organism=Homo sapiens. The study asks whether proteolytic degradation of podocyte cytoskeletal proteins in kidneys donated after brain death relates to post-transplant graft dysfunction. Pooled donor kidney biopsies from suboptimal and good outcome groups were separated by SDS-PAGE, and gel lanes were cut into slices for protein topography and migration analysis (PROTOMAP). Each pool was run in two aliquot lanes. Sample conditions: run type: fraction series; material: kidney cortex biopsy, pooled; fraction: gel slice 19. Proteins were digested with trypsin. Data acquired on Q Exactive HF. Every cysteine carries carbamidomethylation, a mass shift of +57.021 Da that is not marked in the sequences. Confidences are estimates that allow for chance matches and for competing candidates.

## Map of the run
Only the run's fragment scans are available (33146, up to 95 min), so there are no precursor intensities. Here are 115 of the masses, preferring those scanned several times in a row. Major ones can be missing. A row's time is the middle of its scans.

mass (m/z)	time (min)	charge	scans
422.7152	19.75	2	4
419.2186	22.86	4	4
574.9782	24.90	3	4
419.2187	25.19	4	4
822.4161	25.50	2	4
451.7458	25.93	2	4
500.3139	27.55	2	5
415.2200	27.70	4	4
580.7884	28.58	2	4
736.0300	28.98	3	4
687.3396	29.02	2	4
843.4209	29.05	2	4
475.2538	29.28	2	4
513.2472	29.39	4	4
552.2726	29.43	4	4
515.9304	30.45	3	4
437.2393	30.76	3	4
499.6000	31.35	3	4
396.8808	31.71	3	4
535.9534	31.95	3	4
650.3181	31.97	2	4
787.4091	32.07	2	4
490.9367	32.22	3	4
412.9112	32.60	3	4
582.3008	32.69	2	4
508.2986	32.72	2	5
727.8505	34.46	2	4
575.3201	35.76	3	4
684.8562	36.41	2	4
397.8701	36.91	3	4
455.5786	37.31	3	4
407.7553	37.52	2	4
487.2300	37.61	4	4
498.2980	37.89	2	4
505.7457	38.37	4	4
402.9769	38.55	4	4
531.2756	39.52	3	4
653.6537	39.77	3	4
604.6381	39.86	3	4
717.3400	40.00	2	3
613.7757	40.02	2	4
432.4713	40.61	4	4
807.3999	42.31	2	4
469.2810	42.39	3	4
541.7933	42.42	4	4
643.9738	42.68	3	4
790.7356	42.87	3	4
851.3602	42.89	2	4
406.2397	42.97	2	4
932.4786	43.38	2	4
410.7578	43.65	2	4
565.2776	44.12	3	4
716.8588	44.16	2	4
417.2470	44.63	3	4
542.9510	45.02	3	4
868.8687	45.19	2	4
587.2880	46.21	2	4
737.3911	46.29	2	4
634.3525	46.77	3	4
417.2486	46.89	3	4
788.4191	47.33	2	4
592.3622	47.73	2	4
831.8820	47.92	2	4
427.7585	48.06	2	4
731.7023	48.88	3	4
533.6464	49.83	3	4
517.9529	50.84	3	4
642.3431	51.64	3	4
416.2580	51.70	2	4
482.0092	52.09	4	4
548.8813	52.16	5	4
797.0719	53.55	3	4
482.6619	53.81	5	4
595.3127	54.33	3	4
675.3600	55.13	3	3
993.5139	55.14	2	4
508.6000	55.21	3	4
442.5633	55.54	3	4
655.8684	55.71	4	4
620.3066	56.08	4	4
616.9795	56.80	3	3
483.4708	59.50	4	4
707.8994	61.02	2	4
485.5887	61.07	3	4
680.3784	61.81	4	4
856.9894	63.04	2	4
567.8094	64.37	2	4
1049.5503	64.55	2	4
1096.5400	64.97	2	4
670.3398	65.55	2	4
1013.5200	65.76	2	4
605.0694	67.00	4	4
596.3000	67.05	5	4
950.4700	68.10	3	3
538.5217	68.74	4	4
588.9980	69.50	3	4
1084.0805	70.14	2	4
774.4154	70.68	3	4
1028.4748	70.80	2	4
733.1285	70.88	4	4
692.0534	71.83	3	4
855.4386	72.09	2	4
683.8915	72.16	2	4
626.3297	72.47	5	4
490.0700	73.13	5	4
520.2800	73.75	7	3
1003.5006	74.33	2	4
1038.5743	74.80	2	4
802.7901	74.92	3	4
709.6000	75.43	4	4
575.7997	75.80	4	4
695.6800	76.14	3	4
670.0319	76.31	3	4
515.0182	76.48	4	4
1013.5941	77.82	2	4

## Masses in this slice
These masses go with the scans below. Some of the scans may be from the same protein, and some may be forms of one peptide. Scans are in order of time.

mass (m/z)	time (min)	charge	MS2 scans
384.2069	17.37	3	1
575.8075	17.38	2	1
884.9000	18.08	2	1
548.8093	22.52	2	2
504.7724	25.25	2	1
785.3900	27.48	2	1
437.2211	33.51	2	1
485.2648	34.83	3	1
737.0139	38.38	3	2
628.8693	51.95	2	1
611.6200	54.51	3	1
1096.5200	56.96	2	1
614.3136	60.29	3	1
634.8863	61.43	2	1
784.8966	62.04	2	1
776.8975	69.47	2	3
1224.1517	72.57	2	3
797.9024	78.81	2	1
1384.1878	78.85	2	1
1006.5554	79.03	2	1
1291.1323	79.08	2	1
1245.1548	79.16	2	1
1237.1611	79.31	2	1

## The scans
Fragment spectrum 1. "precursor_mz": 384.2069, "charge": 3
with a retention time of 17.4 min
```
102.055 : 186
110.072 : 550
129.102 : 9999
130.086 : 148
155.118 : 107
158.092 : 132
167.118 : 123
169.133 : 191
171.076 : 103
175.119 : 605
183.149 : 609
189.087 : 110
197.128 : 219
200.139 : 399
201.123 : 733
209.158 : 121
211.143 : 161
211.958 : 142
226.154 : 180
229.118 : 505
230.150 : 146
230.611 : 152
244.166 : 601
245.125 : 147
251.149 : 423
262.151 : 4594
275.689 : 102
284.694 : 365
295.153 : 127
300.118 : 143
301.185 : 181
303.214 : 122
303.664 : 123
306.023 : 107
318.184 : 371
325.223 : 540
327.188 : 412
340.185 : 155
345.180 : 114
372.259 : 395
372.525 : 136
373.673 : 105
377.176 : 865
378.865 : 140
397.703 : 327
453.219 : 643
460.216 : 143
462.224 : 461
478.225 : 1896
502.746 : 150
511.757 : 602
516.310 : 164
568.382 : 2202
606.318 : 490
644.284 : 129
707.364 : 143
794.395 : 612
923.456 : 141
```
First choice: KVESTKTDSR
How sure: almost certain
Ion assignments: 102.06 -> imm E, 158.09 -> y1-NH3, 175.12 -> y1, 211.14 -> b2-NH3, 230.61 -> y4-H2O++, 245.13 -> y2-NH3, 262.15 -> y2, 295.15 -> y5-NH3++, 303.66 -> y5++, 340.19 -> b3-NH3, 345.18 -> y6-H2O++, 377.18 -> y3, 397.70 -> y7++, 453.22 -> y8-H2O++, 460.22 -> y4-H2O, 462.22 -> y8++, 478.23 -> y4, 502.75 -> y9-H2O++, 511.76 -> y9++, 606.32 -> y5, 707.36 -> y6, 794.40 -> y7

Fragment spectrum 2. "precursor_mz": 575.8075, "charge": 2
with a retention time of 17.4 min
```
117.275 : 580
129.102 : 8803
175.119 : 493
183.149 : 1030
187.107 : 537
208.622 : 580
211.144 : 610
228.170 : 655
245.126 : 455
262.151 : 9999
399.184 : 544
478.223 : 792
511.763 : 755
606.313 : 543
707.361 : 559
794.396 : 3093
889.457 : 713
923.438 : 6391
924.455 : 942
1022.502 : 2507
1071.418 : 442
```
Same neutral mass as scan 1, at another charge and at about the same time. Recurring here: scan 1's y1, y2, y4, y5, y6, y7 and y9++.
First choice: KVESTKTDSR
How sure: almost certain
Ion assignments: 175.12 -> y1, 211.14 -> b2-NH3, 228.17 -> b2, 245.13 -> y2-NH3, 262.15 -> y2, 478.22 -> y4, 511.76 -> y9++, 606.31 -> y5, 707.36 -> y6, 794.40 -> y7, 889.46 -> b8, 923.44 -> y8, 1022.50 -> y9

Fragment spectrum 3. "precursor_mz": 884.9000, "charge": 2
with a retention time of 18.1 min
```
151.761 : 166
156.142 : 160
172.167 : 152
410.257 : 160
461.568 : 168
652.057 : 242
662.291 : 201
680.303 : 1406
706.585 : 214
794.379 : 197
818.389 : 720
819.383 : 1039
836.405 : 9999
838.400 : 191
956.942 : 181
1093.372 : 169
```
First choice: not identified

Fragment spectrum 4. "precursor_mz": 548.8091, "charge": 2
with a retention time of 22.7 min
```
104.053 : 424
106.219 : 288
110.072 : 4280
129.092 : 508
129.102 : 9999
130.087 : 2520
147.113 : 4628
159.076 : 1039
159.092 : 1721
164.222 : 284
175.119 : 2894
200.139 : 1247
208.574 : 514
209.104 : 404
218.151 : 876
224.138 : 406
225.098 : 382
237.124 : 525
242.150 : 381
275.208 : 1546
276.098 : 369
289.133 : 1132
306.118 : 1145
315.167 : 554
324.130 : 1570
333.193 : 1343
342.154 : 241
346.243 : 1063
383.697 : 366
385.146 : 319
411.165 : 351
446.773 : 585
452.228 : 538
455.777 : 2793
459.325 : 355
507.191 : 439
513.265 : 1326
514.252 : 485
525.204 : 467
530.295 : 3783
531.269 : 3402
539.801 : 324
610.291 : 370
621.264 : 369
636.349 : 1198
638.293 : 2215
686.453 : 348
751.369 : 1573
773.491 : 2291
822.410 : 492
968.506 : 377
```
First choice: DAHSNLLAKK
How sure: almost certain
Ion assignments: 110.07 -> imm H, 129.10 -> y1-H2O, 130.09 -> y1-NH3, 147.11 -> y1, 159.08 -> a2, 200.14 -> int AK, 209.10 -> int AH, 225.10 -> int HS, 275.21 -> y2, 306.12 -> b3-H2O, 315.17 -> int SNL, 324.13 -> b3, 346.24 -> y3, 411.17 -> b4, 446.77 -> y8-H2O++, 452.23 -> int HSNL, 455.78 -> y8++, 459.33 -> y4, 507.19 -> b5-H2O, 525.20 -> b5, 539.80 -> precursor-H2O++, 610.29 -> a6, 621.26 -> b6-NH3, 638.29 -> b6, 686.45 -> y6, 751.37 -> b7, 773.49 -> y7, 822.41 -> b8

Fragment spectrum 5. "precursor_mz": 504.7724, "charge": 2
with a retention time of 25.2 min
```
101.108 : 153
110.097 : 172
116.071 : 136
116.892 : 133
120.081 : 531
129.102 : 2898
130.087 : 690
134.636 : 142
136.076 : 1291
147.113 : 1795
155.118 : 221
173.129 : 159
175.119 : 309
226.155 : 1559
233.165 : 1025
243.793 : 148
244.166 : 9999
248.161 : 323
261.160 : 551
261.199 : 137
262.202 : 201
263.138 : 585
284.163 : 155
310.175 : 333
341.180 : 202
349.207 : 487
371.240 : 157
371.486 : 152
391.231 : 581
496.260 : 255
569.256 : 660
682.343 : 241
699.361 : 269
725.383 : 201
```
First choice: (+26.02)-KETSNLYK
How sure: highly likely
Ion assignments: 101.11 -> imm K, 129.10 -> y1-H2O, 130.09 -> y1-NH3, 136.08 -> imm Y, 147.11 -> y1, 155.12 -> b1, 284.16 -> b2, 310.18 -> y2, 341.18 -> b6-H2O++, 496.26 -> precursor-NH3++, 569.26 -> b5-NH3, 682.34 -> b6-NH3, 699.36 -> b6, 725.38 -> y6

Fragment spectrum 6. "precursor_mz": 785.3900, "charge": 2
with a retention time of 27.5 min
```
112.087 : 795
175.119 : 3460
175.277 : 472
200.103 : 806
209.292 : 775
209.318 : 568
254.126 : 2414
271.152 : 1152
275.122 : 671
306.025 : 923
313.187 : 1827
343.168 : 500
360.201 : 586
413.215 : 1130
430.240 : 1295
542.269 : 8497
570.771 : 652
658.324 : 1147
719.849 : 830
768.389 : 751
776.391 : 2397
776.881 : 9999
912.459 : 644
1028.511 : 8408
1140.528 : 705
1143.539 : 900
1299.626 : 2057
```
First choice: NRGVDLQENNPASR
How sure: highly likely
Ion assignments: 112.09 -> imm R-NH3, 175.12 -> y1, 254.13 -> b2-NH3, 271.15 -> b2, 413.22 -> y4-NH3, 430.24 -> y4, 542.27 -> b5, 570.77 -> b10++, 658.32 -> y6, 719.85 -> y13-NH3++, 776.39 -> precursor-H2O++, 776.88 -> precursor-NH3++, 912.46 -> b8, 1028.51 -> y9, 1140.53 -> b10, 1143.54 -> y10, 1299.63 -> y12

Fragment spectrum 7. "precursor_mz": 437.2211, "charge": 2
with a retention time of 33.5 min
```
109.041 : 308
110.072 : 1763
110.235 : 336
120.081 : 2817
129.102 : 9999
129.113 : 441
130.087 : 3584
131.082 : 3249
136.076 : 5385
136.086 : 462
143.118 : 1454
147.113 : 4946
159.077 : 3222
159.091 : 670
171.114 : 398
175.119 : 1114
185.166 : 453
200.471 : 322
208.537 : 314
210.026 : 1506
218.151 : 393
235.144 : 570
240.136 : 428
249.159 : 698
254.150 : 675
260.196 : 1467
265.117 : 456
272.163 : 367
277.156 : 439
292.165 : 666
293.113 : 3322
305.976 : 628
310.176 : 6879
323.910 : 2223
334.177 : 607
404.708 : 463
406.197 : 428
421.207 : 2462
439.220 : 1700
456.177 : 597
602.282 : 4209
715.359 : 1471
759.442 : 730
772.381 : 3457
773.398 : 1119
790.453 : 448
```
First choice: TGLYEYK
How sure: almost certain
Ion assignments: 129.10 -> y1-H2O, 130.09 -> y1-NH3, 131.08 -> a2, 136.08 -> imm Y, 143.12 -> int GL-CO, 147.11 -> y1, 159.08 -> b2, 171.11 -> int GL, 249.16 -> int LY-CO, 254.15 -> b3-H2O, 265.12 -> int YE-CO, 272.16 -> b3, 277.16 -> int LY, 292.17 -> y2-H2O, 293.11 -> int YE, 310.18 -> y2, 334.18 -> int GLY, 406.20 -> int LYE, 421.21 -> y3-H2O, 439.22 -> y3, 456.18 -> int YEY, 602.28 -> y4, 715.36 -> y5, 772.38 -> y6

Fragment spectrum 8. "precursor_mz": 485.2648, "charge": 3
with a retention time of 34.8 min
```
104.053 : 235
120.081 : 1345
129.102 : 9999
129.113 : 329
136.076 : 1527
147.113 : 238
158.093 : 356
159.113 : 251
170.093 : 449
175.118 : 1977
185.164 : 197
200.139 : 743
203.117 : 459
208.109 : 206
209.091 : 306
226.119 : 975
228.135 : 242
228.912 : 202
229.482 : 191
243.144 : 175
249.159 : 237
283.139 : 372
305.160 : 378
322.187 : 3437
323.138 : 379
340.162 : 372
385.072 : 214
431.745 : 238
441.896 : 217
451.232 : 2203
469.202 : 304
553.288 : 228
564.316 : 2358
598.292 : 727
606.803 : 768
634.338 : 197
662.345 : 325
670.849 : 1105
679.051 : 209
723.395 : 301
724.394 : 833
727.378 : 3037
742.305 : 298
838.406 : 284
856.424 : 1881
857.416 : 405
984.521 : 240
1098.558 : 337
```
First choice: LKNNKEYLEFR
How sure: almost certain
Ion assignments: 120.08 -> imm F, 129.11 -> imm R, 136.08 -> imm Y, 158.09 -> y1-NH3, 175.12 -> y1, 226.12 -> y3++, 243.14 -> int KN, 305.16 -> y2-NH3, 322.19 -> y2, 451.23 -> y3, 564.32 -> y4, 598.29 -> y9-NH3++, 606.80 -> y9++, 662.35 -> y10-NH3++, 670.85 -> y10++, 727.38 -> y5, 838.41 -> y6-H2O, 856.42 -> y6, 984.52 -> y7, 1098.56 -> y8

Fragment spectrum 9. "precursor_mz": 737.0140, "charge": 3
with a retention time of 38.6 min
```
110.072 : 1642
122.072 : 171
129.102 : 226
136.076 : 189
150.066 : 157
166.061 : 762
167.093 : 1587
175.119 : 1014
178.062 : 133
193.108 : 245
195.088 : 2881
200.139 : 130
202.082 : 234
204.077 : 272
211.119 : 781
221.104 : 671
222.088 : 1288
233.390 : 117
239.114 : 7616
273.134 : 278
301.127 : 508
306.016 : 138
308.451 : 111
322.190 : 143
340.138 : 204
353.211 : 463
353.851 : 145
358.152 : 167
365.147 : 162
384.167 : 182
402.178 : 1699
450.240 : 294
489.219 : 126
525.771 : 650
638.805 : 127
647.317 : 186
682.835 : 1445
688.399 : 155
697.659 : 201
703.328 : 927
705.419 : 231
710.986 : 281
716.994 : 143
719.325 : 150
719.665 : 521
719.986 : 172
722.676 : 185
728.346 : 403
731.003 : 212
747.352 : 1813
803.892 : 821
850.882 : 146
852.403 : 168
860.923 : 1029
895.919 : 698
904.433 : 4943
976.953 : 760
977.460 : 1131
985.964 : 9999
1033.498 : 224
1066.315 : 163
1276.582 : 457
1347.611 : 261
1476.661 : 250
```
First choice: THYSNIEANESEEVRQFR
How sure: almost certain
Ion assignments: 110.07 -> imm H, 136.08 -> imm Y, 175.12 -> y1, 202.08 -> int SN, 211.12 -> a2, 221.10 -> b2-H2O, 239.11 -> b2, 273.13 -> int HY-CO, 301.13 -> int HY, 322.19 -> y2, 353.21 -> y5++, 365.15 -> int YSN, 384.17 -> b3-H2O, 402.18 -> b3, 450.24 -> y3, 525.77 -> y8++, 638.81 -> y10-NH3++, 647.32 -> y10++, 682.84 -> y11++, 688.40 -> y5-NH3, 703.33 -> y17+++, 705.42 -> y5, 731.00 -> precursor-H2O+++, 747.35 -> y12++, 803.89 -> y13++, 852.40 -> y14-NH3++, 860.92 -> y14++, 895.92 -> y15-NH3++, 904.43 -> y15++, 976.95 -> y16-H2O++, 977.46 -> y16-NH3++, 985.96 -> y16++, 1033.50 -> y8-NH3, 1276.58 -> y10-NH3, 1347.61 -> y11-NH3, 1476.66 -> y12-NH3

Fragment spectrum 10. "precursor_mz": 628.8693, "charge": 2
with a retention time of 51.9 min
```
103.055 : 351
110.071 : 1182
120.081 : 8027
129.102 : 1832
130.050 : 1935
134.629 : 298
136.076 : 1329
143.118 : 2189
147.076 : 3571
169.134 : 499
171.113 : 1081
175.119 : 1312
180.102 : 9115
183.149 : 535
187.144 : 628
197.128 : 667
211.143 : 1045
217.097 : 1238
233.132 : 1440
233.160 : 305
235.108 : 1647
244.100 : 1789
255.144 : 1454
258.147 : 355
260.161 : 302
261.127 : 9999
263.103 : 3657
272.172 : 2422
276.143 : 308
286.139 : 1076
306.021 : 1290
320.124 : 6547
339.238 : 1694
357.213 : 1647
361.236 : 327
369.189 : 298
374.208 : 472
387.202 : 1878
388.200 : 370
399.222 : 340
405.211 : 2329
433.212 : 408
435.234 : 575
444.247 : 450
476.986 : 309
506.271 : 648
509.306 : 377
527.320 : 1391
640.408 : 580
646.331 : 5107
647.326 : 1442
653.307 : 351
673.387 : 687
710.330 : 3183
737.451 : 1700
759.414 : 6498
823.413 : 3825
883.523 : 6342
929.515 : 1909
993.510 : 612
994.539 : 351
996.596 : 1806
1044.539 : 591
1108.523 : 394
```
First choice: IM(+15.99)IPLKTSPLQ
How sure: almost certain
Ion assignments: 130.05 -> y1-NH3, 147.08 -> y1, 197.13 -> b2-CH4SO, 233.13 -> a2, 260.16 -> y2, 261.13 -> b2, 286.14 -> int TSP, 339.24 -> int PLK, 357.21 -> y3, 374.21 -> b3, 399.22 -> int TSPL, 444.25 -> y4, 527.32 -> int PLKTS, 673.39 -> y6, 883.52 -> y8
Another precursor seems to contribute: FDGILGM(+15.99)AYPR (2+, m/z 628.31): 175.12 -> y1, 263.10 -> b2, 272.17 -> y2, 320.12 -> b3, 435.23 -> y3, 506.27 -> y4, 653.31 -> y5, 710.33 -> y6, 823.41 -> y7

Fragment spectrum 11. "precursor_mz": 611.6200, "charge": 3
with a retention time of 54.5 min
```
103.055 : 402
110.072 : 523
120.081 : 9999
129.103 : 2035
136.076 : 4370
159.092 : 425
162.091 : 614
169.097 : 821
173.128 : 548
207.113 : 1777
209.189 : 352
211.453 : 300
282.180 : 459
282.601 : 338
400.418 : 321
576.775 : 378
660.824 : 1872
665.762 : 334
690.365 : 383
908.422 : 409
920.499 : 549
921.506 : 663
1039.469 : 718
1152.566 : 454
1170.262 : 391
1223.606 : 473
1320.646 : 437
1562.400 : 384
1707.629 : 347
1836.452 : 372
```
First choice: FSGGYPALMDCMNKLK via the M+1 peak
How sure: highly likely
Ion assignments: 120.08 -> imm F, 129.10 -> y1-H2O, 136.08 -> imm Y, 169.10 -> int PA, 207.11 -> a2, 282.18 -> int PAL, 576.78 -> y9++, 660.82 -> y11++, 908.42 -> y7, 1039.47 -> b10, 1152.57 -> y9, 1223.61 -> y10, 1320.65 -> y11

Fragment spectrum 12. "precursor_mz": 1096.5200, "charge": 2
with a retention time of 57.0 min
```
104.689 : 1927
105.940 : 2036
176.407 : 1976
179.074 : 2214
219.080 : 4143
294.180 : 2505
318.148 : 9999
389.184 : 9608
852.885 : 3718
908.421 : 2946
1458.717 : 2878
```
First choice: SMVAVMDSDTTGKLGFEEFK
How sure: highly likely
Ion assignments: 219.08 -> b2, 294.18 -> y2, 318.15 -> b3, 389.18 -> b4, 852.89 -> y15++, 1458.72 -> y13

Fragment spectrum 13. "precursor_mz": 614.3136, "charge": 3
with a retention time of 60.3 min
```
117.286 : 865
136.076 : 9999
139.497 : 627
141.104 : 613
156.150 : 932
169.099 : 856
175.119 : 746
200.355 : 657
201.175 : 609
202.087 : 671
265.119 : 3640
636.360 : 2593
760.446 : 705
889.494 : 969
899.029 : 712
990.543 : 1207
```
First choice: YEGGYPALTEVMNKLR
How sure: highly likely
Ion assignments: 136.08 -> imm Y, 141.10 -> int PA-CO, 169.10 -> int PA, 175.12 -> y1, 265.12 -> a2, 636.36 -> y11++, 760.45 -> y6, 889.49 -> y7, 990.54 -> y8

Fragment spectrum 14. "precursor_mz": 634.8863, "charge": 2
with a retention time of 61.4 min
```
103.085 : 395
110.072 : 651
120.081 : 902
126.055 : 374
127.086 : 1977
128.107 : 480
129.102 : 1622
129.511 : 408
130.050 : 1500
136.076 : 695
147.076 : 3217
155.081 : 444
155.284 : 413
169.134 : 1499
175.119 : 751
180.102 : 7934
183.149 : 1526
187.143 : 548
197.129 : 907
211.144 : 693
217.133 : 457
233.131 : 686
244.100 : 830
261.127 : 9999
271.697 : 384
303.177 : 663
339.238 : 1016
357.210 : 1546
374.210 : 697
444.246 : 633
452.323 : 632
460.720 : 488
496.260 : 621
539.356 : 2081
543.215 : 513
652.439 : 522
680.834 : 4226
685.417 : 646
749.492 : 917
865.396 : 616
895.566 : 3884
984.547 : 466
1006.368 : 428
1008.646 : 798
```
First choice: IM(+15.99)IPLKISPLQ
How sure: almost certain
Ion assignments: 130.05 -> y1-NH3, 147.08 -> y1, 197.13 -> b2-CH4SO, 233.13 -> a2, 261.13 -> b2, 339.24 -> int PLK, 357.21 -> y3, 374.21 -> b3, 444.25 -> y4, 452.32 -> int IPLK, 539.36 -> int PLKIS, 685.42 -> y6, 895.57 -> y8, 1008.65 -> y9

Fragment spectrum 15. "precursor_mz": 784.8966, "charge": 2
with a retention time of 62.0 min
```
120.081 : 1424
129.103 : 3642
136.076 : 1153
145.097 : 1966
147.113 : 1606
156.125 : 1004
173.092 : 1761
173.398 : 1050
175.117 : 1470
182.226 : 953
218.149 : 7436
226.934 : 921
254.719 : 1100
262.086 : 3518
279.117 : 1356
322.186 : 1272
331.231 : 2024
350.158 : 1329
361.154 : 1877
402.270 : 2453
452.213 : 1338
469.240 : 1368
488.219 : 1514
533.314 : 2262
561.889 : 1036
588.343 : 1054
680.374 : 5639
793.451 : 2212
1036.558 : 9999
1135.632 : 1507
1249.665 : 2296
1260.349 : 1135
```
First choice: TAM(+15.99)NVNEIFMAIAK
How sure: highly likely
Could also be: TSMNVNEIFMAIAK [less likely]
Ion assignments (top candidate): 120.08 -> imm F, 129.10 -> y1-H2O, 145.10 -> a2, 147.11 -> y1, 173.09 -> b2, 218.15 -> y2, 262.09 -> int M(+15.99)N, 279.12 -> int FM, 331.23 -> y3, 361.15 -> int M(+15.99)NV, 402.27 -> y4, 469.24 -> b5-CH4SO, 533.31 -> y5, 680.37 -> y6, 793.45 -> y7, 1036.56 -> y9, 1135.63 -> y10, 1249.67 -> y11

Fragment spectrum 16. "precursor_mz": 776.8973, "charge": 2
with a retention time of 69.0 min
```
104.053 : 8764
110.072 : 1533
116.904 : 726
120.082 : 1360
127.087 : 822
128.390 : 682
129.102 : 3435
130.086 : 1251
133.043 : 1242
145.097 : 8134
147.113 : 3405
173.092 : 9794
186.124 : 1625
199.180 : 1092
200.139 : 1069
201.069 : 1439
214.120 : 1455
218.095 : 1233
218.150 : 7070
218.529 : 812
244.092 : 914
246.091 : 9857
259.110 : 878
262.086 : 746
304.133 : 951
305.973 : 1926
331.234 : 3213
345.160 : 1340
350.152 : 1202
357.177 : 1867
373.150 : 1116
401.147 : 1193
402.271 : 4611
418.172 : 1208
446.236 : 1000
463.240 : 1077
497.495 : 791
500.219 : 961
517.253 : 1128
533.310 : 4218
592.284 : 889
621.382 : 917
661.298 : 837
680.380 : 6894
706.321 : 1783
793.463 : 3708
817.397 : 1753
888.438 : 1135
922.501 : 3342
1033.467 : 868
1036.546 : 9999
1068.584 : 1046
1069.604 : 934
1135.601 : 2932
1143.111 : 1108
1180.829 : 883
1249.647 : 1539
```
Compared with scan 15, this peptide measures about 16.00 Da lighter. Shared peaks include that scan's y2, y3, y4, y5, y6, y7, y9 and y11.
First choice: TAMNVNEIFMAIAK
How sure: almost certain
Ion assignments: 104.05 -> imm M, 120.08 -> imm F, 129.10 -> y1-H2O, 130.09 -> y1-NH3, 145.10 -> a2, 147.11 -> y1, 173.09 -> b2, 186.12 -> int NV-CO, 200.14 -> y2-H2O, 214.12 -> int NV, 218.10 -> int MN-CO, 218.15 -> y2, 244.09 -> int NE, 246.09 -> int MN, 304.13 -> b3, 331.23 -> y3, 345.16 -> int MNV, 350.15 -> int FMA, 357.18 -> int NEI, 401.15 -> b4-NH3, 402.27 -> y4, 418.17 -> b4, 463.24 -> int IFMA, 500.22 -> b5-NH3, 533.31 -> y5, 680.38 -> y6, 793.46 -> y7, 922.50 -> y8, 1036.55 -> y9, 1249.65 -> y11

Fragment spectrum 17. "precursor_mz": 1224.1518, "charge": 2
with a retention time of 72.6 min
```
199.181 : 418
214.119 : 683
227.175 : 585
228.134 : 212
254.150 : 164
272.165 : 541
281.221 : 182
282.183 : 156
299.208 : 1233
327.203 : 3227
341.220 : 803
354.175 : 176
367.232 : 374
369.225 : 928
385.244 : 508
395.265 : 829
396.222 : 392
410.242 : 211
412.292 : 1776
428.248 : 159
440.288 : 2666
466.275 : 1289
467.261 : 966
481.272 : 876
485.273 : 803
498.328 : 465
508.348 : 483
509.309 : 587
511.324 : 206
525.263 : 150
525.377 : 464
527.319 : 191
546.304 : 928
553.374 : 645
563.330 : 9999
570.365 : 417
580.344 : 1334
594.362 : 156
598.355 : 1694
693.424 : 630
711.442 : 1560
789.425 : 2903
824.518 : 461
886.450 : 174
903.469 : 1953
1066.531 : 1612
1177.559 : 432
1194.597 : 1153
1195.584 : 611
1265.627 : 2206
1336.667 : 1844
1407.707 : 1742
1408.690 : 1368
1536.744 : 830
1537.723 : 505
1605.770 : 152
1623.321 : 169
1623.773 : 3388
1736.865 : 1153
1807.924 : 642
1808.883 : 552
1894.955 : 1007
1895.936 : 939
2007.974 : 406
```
First choice: ILGGVISAISEAAAQYNPEPPPPR
How sure: almost certain
Ion assignments: 199.18 -> a2, 214.12 -> int GGV, 227.18 -> b2, 228.13 -> int LGG, 327.20 -> int LGGV, 341.22 -> b4, 369.23 -> y3, 385.24 -> int ISAI, 412.29 -> a5, 440.29 -> b5, 466.28 -> y4, 525.38 -> a6, 546.30 -> y5-NH3, 553.37 -> b6, 563.33 -> y5, 693.42 -> b8-H2O, 711.44 -> b8, 789.43 -> y7, 824.52 -> b9, 886.45 -> y8-NH3, 903.47 -> y8, 1066.53 -> y9, 1177.56 -> y10-NH3, 1194.60 -> y10, 1265.63 -> y11, 1336.67 -> y12, 1407.71 -> y13, 1536.74 -> y14, 1605.77 -> y15-H2O, 1623.77 -> y15, 1736.87 -> y16, 1807.92 -> y17, 1894.96 -> y18

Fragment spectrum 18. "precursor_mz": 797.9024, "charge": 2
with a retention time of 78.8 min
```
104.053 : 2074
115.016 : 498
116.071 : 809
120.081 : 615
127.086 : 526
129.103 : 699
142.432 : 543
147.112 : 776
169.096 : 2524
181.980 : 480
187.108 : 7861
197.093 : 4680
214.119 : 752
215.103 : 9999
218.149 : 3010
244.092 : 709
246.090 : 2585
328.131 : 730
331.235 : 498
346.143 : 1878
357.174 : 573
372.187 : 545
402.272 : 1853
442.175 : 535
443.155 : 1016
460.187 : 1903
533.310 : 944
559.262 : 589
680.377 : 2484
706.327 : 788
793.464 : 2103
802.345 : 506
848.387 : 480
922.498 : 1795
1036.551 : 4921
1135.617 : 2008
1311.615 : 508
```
Compared with scan 16, the neutral mass is about 42.01 Da heavier. The peaks in common include scan 16's y2, y3, y4, y5, y6, y7, y8 and y9. Moved by the same mass: that scan's b2 to 215.10, b3 to 346.14, b4 to 460.19.
First choice: (+42.01)-TAMNVNEIFMAIAK
How sure: highly likely
Ion assignments: 104.05 -> imm M, 116.07 -> a1, 120.08 -> imm F, 129.10 -> y1-H2O, 147.11 -> y1, 187.11 -> a2, 197.09 -> b2-H2O, 214.12 -> int NV, 215.10 -> b2, 218.15 -> y2, 244.09 -> int NE, 246.09 -> int MN, 328.13 -> b3-H2O, 331.24 -> y3, 346.14 -> b3, 357.17 -> int NEI, 402.27 -> y4, 442.18 -> b4-H2O, 443.16 -> b4-NH3, 460.19 -> b4, 533.31 -> y5, 559.26 -> b5, 680.38 -> y6, 793.46 -> y7, 802.35 -> b7, 922.50 -> y8, 1036.55 -> y9, 1135.62 -> y10

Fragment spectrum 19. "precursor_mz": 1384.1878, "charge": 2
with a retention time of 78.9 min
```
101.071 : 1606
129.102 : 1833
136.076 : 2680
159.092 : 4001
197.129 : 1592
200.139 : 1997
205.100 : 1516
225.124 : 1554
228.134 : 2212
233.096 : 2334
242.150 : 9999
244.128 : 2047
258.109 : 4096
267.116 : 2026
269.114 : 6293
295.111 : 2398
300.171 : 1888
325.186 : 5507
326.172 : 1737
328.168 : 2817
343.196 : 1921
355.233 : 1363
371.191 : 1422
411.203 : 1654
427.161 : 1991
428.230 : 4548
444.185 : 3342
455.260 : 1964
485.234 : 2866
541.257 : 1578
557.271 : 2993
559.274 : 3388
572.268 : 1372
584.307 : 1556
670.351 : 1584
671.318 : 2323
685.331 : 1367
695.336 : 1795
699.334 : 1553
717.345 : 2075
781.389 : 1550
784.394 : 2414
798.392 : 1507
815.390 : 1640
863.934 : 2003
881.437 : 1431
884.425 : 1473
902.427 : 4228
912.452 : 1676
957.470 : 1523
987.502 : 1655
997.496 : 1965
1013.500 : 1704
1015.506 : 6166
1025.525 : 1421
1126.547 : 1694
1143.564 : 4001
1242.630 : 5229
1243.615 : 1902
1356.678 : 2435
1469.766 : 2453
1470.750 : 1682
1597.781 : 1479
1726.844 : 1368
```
First choice: SLDKDGTGQIQVNIQEWLQLTMYS
How sure: highly likely
Ion assignments: 101.07 -> imm Q, 136.08 -> imm Y, 159.09 -> imm W, 269.11 -> y2, 325.19 -> int QLT-H2O, 343.20 -> int QLT, 355.23 -> int LQL, 371.19 -> int IQE, 428.23 -> int WLQ, 444.19 -> int QEW, 455.26 -> int IQVN, 485.23 -> int NIQE, 541.26 -> b5-H2O, 557.27 -> int IQEW, 559.27 -> b5, 699.33 -> b7-H2O, 717.35 -> b7, 863.93 -> b16++, 884.43 -> b9-H2O, 902.43 -> b9, 997.50 -> b10-H2O, 1013.50 -> b18++, 1015.51 -> b10, 1126.55 -> b11-NH3, 1143.56 -> b11, 1242.63 -> b12, 1356.68 -> b13, 1469.77 -> b14, 1726.84 -> b16

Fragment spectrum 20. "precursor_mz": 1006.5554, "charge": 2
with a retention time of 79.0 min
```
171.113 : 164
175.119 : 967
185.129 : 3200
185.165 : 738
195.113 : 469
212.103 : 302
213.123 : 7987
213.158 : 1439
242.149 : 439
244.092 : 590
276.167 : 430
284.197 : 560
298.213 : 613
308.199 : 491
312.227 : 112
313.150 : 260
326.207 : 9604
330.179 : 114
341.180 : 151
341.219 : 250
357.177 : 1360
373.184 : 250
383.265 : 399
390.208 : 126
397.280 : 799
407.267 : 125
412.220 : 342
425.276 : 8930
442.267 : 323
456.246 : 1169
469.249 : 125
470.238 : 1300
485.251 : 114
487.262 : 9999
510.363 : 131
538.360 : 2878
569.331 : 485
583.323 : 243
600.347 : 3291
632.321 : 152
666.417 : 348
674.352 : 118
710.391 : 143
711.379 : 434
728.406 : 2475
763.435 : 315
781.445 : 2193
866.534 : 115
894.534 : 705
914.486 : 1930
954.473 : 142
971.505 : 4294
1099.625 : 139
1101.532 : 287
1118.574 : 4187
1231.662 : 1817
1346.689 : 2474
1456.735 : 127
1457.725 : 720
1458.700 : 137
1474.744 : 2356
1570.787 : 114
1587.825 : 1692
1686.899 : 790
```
First choice: QVIDLGSGKGYLSSFLSLK
How sure: less likely
Ion assignments: 341.22 -> b3, 456.25 -> b4, 569.33 -> b5, 763.44 -> y7-H2O, 781.45 -> y7, 894.53 -> y8, 1118.57 -> b11, 1231.66 -> b12

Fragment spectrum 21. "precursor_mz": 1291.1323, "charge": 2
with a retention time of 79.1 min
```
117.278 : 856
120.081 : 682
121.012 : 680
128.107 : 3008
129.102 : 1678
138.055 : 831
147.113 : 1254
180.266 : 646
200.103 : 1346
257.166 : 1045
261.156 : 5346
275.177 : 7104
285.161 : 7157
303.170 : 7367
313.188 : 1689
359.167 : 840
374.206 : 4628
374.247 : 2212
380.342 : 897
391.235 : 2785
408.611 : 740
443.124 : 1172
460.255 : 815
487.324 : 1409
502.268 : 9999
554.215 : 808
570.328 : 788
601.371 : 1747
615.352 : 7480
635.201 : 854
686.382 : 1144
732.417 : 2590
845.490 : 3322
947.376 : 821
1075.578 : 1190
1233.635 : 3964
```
First choice: (+42.01)-LFAQLAGDDM(+15.99)EVSATELMNILNK
How sure: highly likely
Ion assignments: 120.08 -> imm F, 128.11 -> a1, 129.10 -> y1-H2O, 147.11 -> y1, 200.10 -> int AQ, 261.16 -> y2, 275.18 -> a2, 285.16 -> b2-H2O, 303.17 -> b2, 313.19 -> int AQL, 374.21 -> b3, 460.26 -> int FAQL, 487.32 -> y4, 502.27 -> b4, 601.37 -> y5, 615.35 -> b5, 686.38 -> b6, 732.42 -> y6, 845.49 -> y7, 1075.58 -> y9, 1233.64 -> y11

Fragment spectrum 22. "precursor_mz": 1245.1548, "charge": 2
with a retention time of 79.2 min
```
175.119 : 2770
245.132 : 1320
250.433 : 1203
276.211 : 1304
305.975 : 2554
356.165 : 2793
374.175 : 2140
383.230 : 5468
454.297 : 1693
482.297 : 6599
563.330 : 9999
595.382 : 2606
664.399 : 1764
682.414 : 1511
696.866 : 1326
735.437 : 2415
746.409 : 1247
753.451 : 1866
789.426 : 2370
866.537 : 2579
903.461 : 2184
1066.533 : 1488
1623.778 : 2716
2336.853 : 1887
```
First choice: (+42.01)-ILGGVISAISEAAAQYNPEPPPPR
How sure: about even
Ion assignments: 175.12 -> y1, 383.23 -> b4, 482.30 -> b5, 563.33 -> y5, 595.38 -> b6, 664.40 -> b7-H2O, 682.41 -> b7, 735.44 -> b8-H2O, 753.45 -> b8, 789.43 -> y7, 866.54 -> b9, 903.46 -> y8, 1066.53 -> y9, 1623.78 -> y15

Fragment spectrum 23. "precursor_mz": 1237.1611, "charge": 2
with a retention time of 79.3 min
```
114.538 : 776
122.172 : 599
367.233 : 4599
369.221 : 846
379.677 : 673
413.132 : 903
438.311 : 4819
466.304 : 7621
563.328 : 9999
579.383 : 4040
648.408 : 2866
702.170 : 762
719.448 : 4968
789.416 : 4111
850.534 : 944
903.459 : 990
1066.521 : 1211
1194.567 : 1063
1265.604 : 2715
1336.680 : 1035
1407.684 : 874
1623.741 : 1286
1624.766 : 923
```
Against scan 17, the neutral mass is about 26.02 Da heavier. The peaks in common include that scan's y5, y7, y8, y9, y11, y12, y13 and y15. Shifted by that mass: scan 17's b4 to 367.23, b5 to 466.30, b6 to 579.38, b9 to 850.53.
First choice: (+26.02)-ILGGVISAISEAAAQYNPEPPPPR
How sure: highly likely
Ion assignments: 367.23 -> b4, 369.22 -> y3, 466.30 -> b5, 563.33 -> y5, 579.38 -> b6, 648.41 -> b7-H2O, 719.45 -> b8-H2O, 789.42 -> y7, 850.53 -> b9, 903.46 -> y8, 1066.52 -> y9, 1194.57 -> y10, 1265.60 -> y11, 1336.68 -> y12, 1407.68 -> y13, 1623.74 -> y15

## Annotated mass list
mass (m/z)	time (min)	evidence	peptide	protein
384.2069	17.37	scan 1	KVESTKTDSR	PPIB
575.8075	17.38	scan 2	KVESTKTDSR	PPIB
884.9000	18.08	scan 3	unassigned	-
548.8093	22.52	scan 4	DAHSNLLAKK	NIPSNAP2
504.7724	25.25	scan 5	(+26.02)-KETSNLYK	NIPSNAP1 (or a close relative)
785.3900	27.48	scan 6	NRGVDLQENNPASR	RAB5C
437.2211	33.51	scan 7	TGLYEYK	PCTP
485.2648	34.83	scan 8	LKNNKEYLEFR	NIPSNAP1
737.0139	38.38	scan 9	THYSNIEANESEEVRQFR	CAPNS1
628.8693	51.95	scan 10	IM(+15.99)IPLKTSPLQ	NIPSNAP2
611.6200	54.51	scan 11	FSGGYPALMDCMNKLK via the M+1 peak	NIPSNAP1
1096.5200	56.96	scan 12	SMVAVMDSDTTGKLGFEEFK	CAPNS1
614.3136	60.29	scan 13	YEGGYPALTEVMNKLR	NIPSNAP2
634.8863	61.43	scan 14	IM(+15.99)IPLKISPLQ	NIPSNAP1
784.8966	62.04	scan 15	TAM(+15.99)NVNEIFMAIAK	RAB5C
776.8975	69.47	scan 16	TAMNVNEIFMAIAK	RAB5C
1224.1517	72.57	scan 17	ILGGVISAISEAAAQYNPEPPPPR	CAPNS1
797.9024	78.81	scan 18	(+42.01)-TAMNVNEIFMAIAK	RAB5C
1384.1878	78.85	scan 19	SLDKDGTGQIQVNIQEWLQLTMYS	CAPNS1
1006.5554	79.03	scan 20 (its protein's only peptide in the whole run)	QVIDLGSGKGYLSSFLSLK (only a guess)	METTL25, if the peptide is right (rests on one peptide)
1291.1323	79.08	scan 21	(+42.01)-LFAQLAGDDM(+15.99)EVSATELMNILNK	CAPNS1
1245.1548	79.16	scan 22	(+42.01)-ILGGVISAISEAAAQYNPEPPPPR (only a guess)	CAPNS1, if the peptide is right
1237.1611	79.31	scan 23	(+26.02)-ILGGVISAISEAAAQYNPEPPPPR	CAPNS1

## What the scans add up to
- Scans 4, 10 and 13: 3 peptides of Protein NipSnap homolog 2 (NIPSNAP2, O75323). These scans cover residues 59-68, 130-145 and 276-286 of its 286 residues.
- Scans 5, 8, 11 and 14: 4 peptides of Protein NipSnap homolog 1 (NIPSNAP1, Q9BPW8). These scans cover residues 66-73, 128-152 and 274-284 of its 284 residues. 1 of the peptides could also come from a close relative.
- Scans 6, 15, 16 and 18: 2 peptides of Ras-related protein Rab-5C (RAB5C, P51148). These scans cover residues 167-180 and 197-210 of its 216 residues.
- Scans 9, 12, 17, 19, 21 and 23: 5 peptides of Calpain small subunit 1 (CAPNS1, P04632). These scans cover residues 61-102, 104-126, 146-165 and 245-268 of its 268 residues. Scan 22 may belong here too.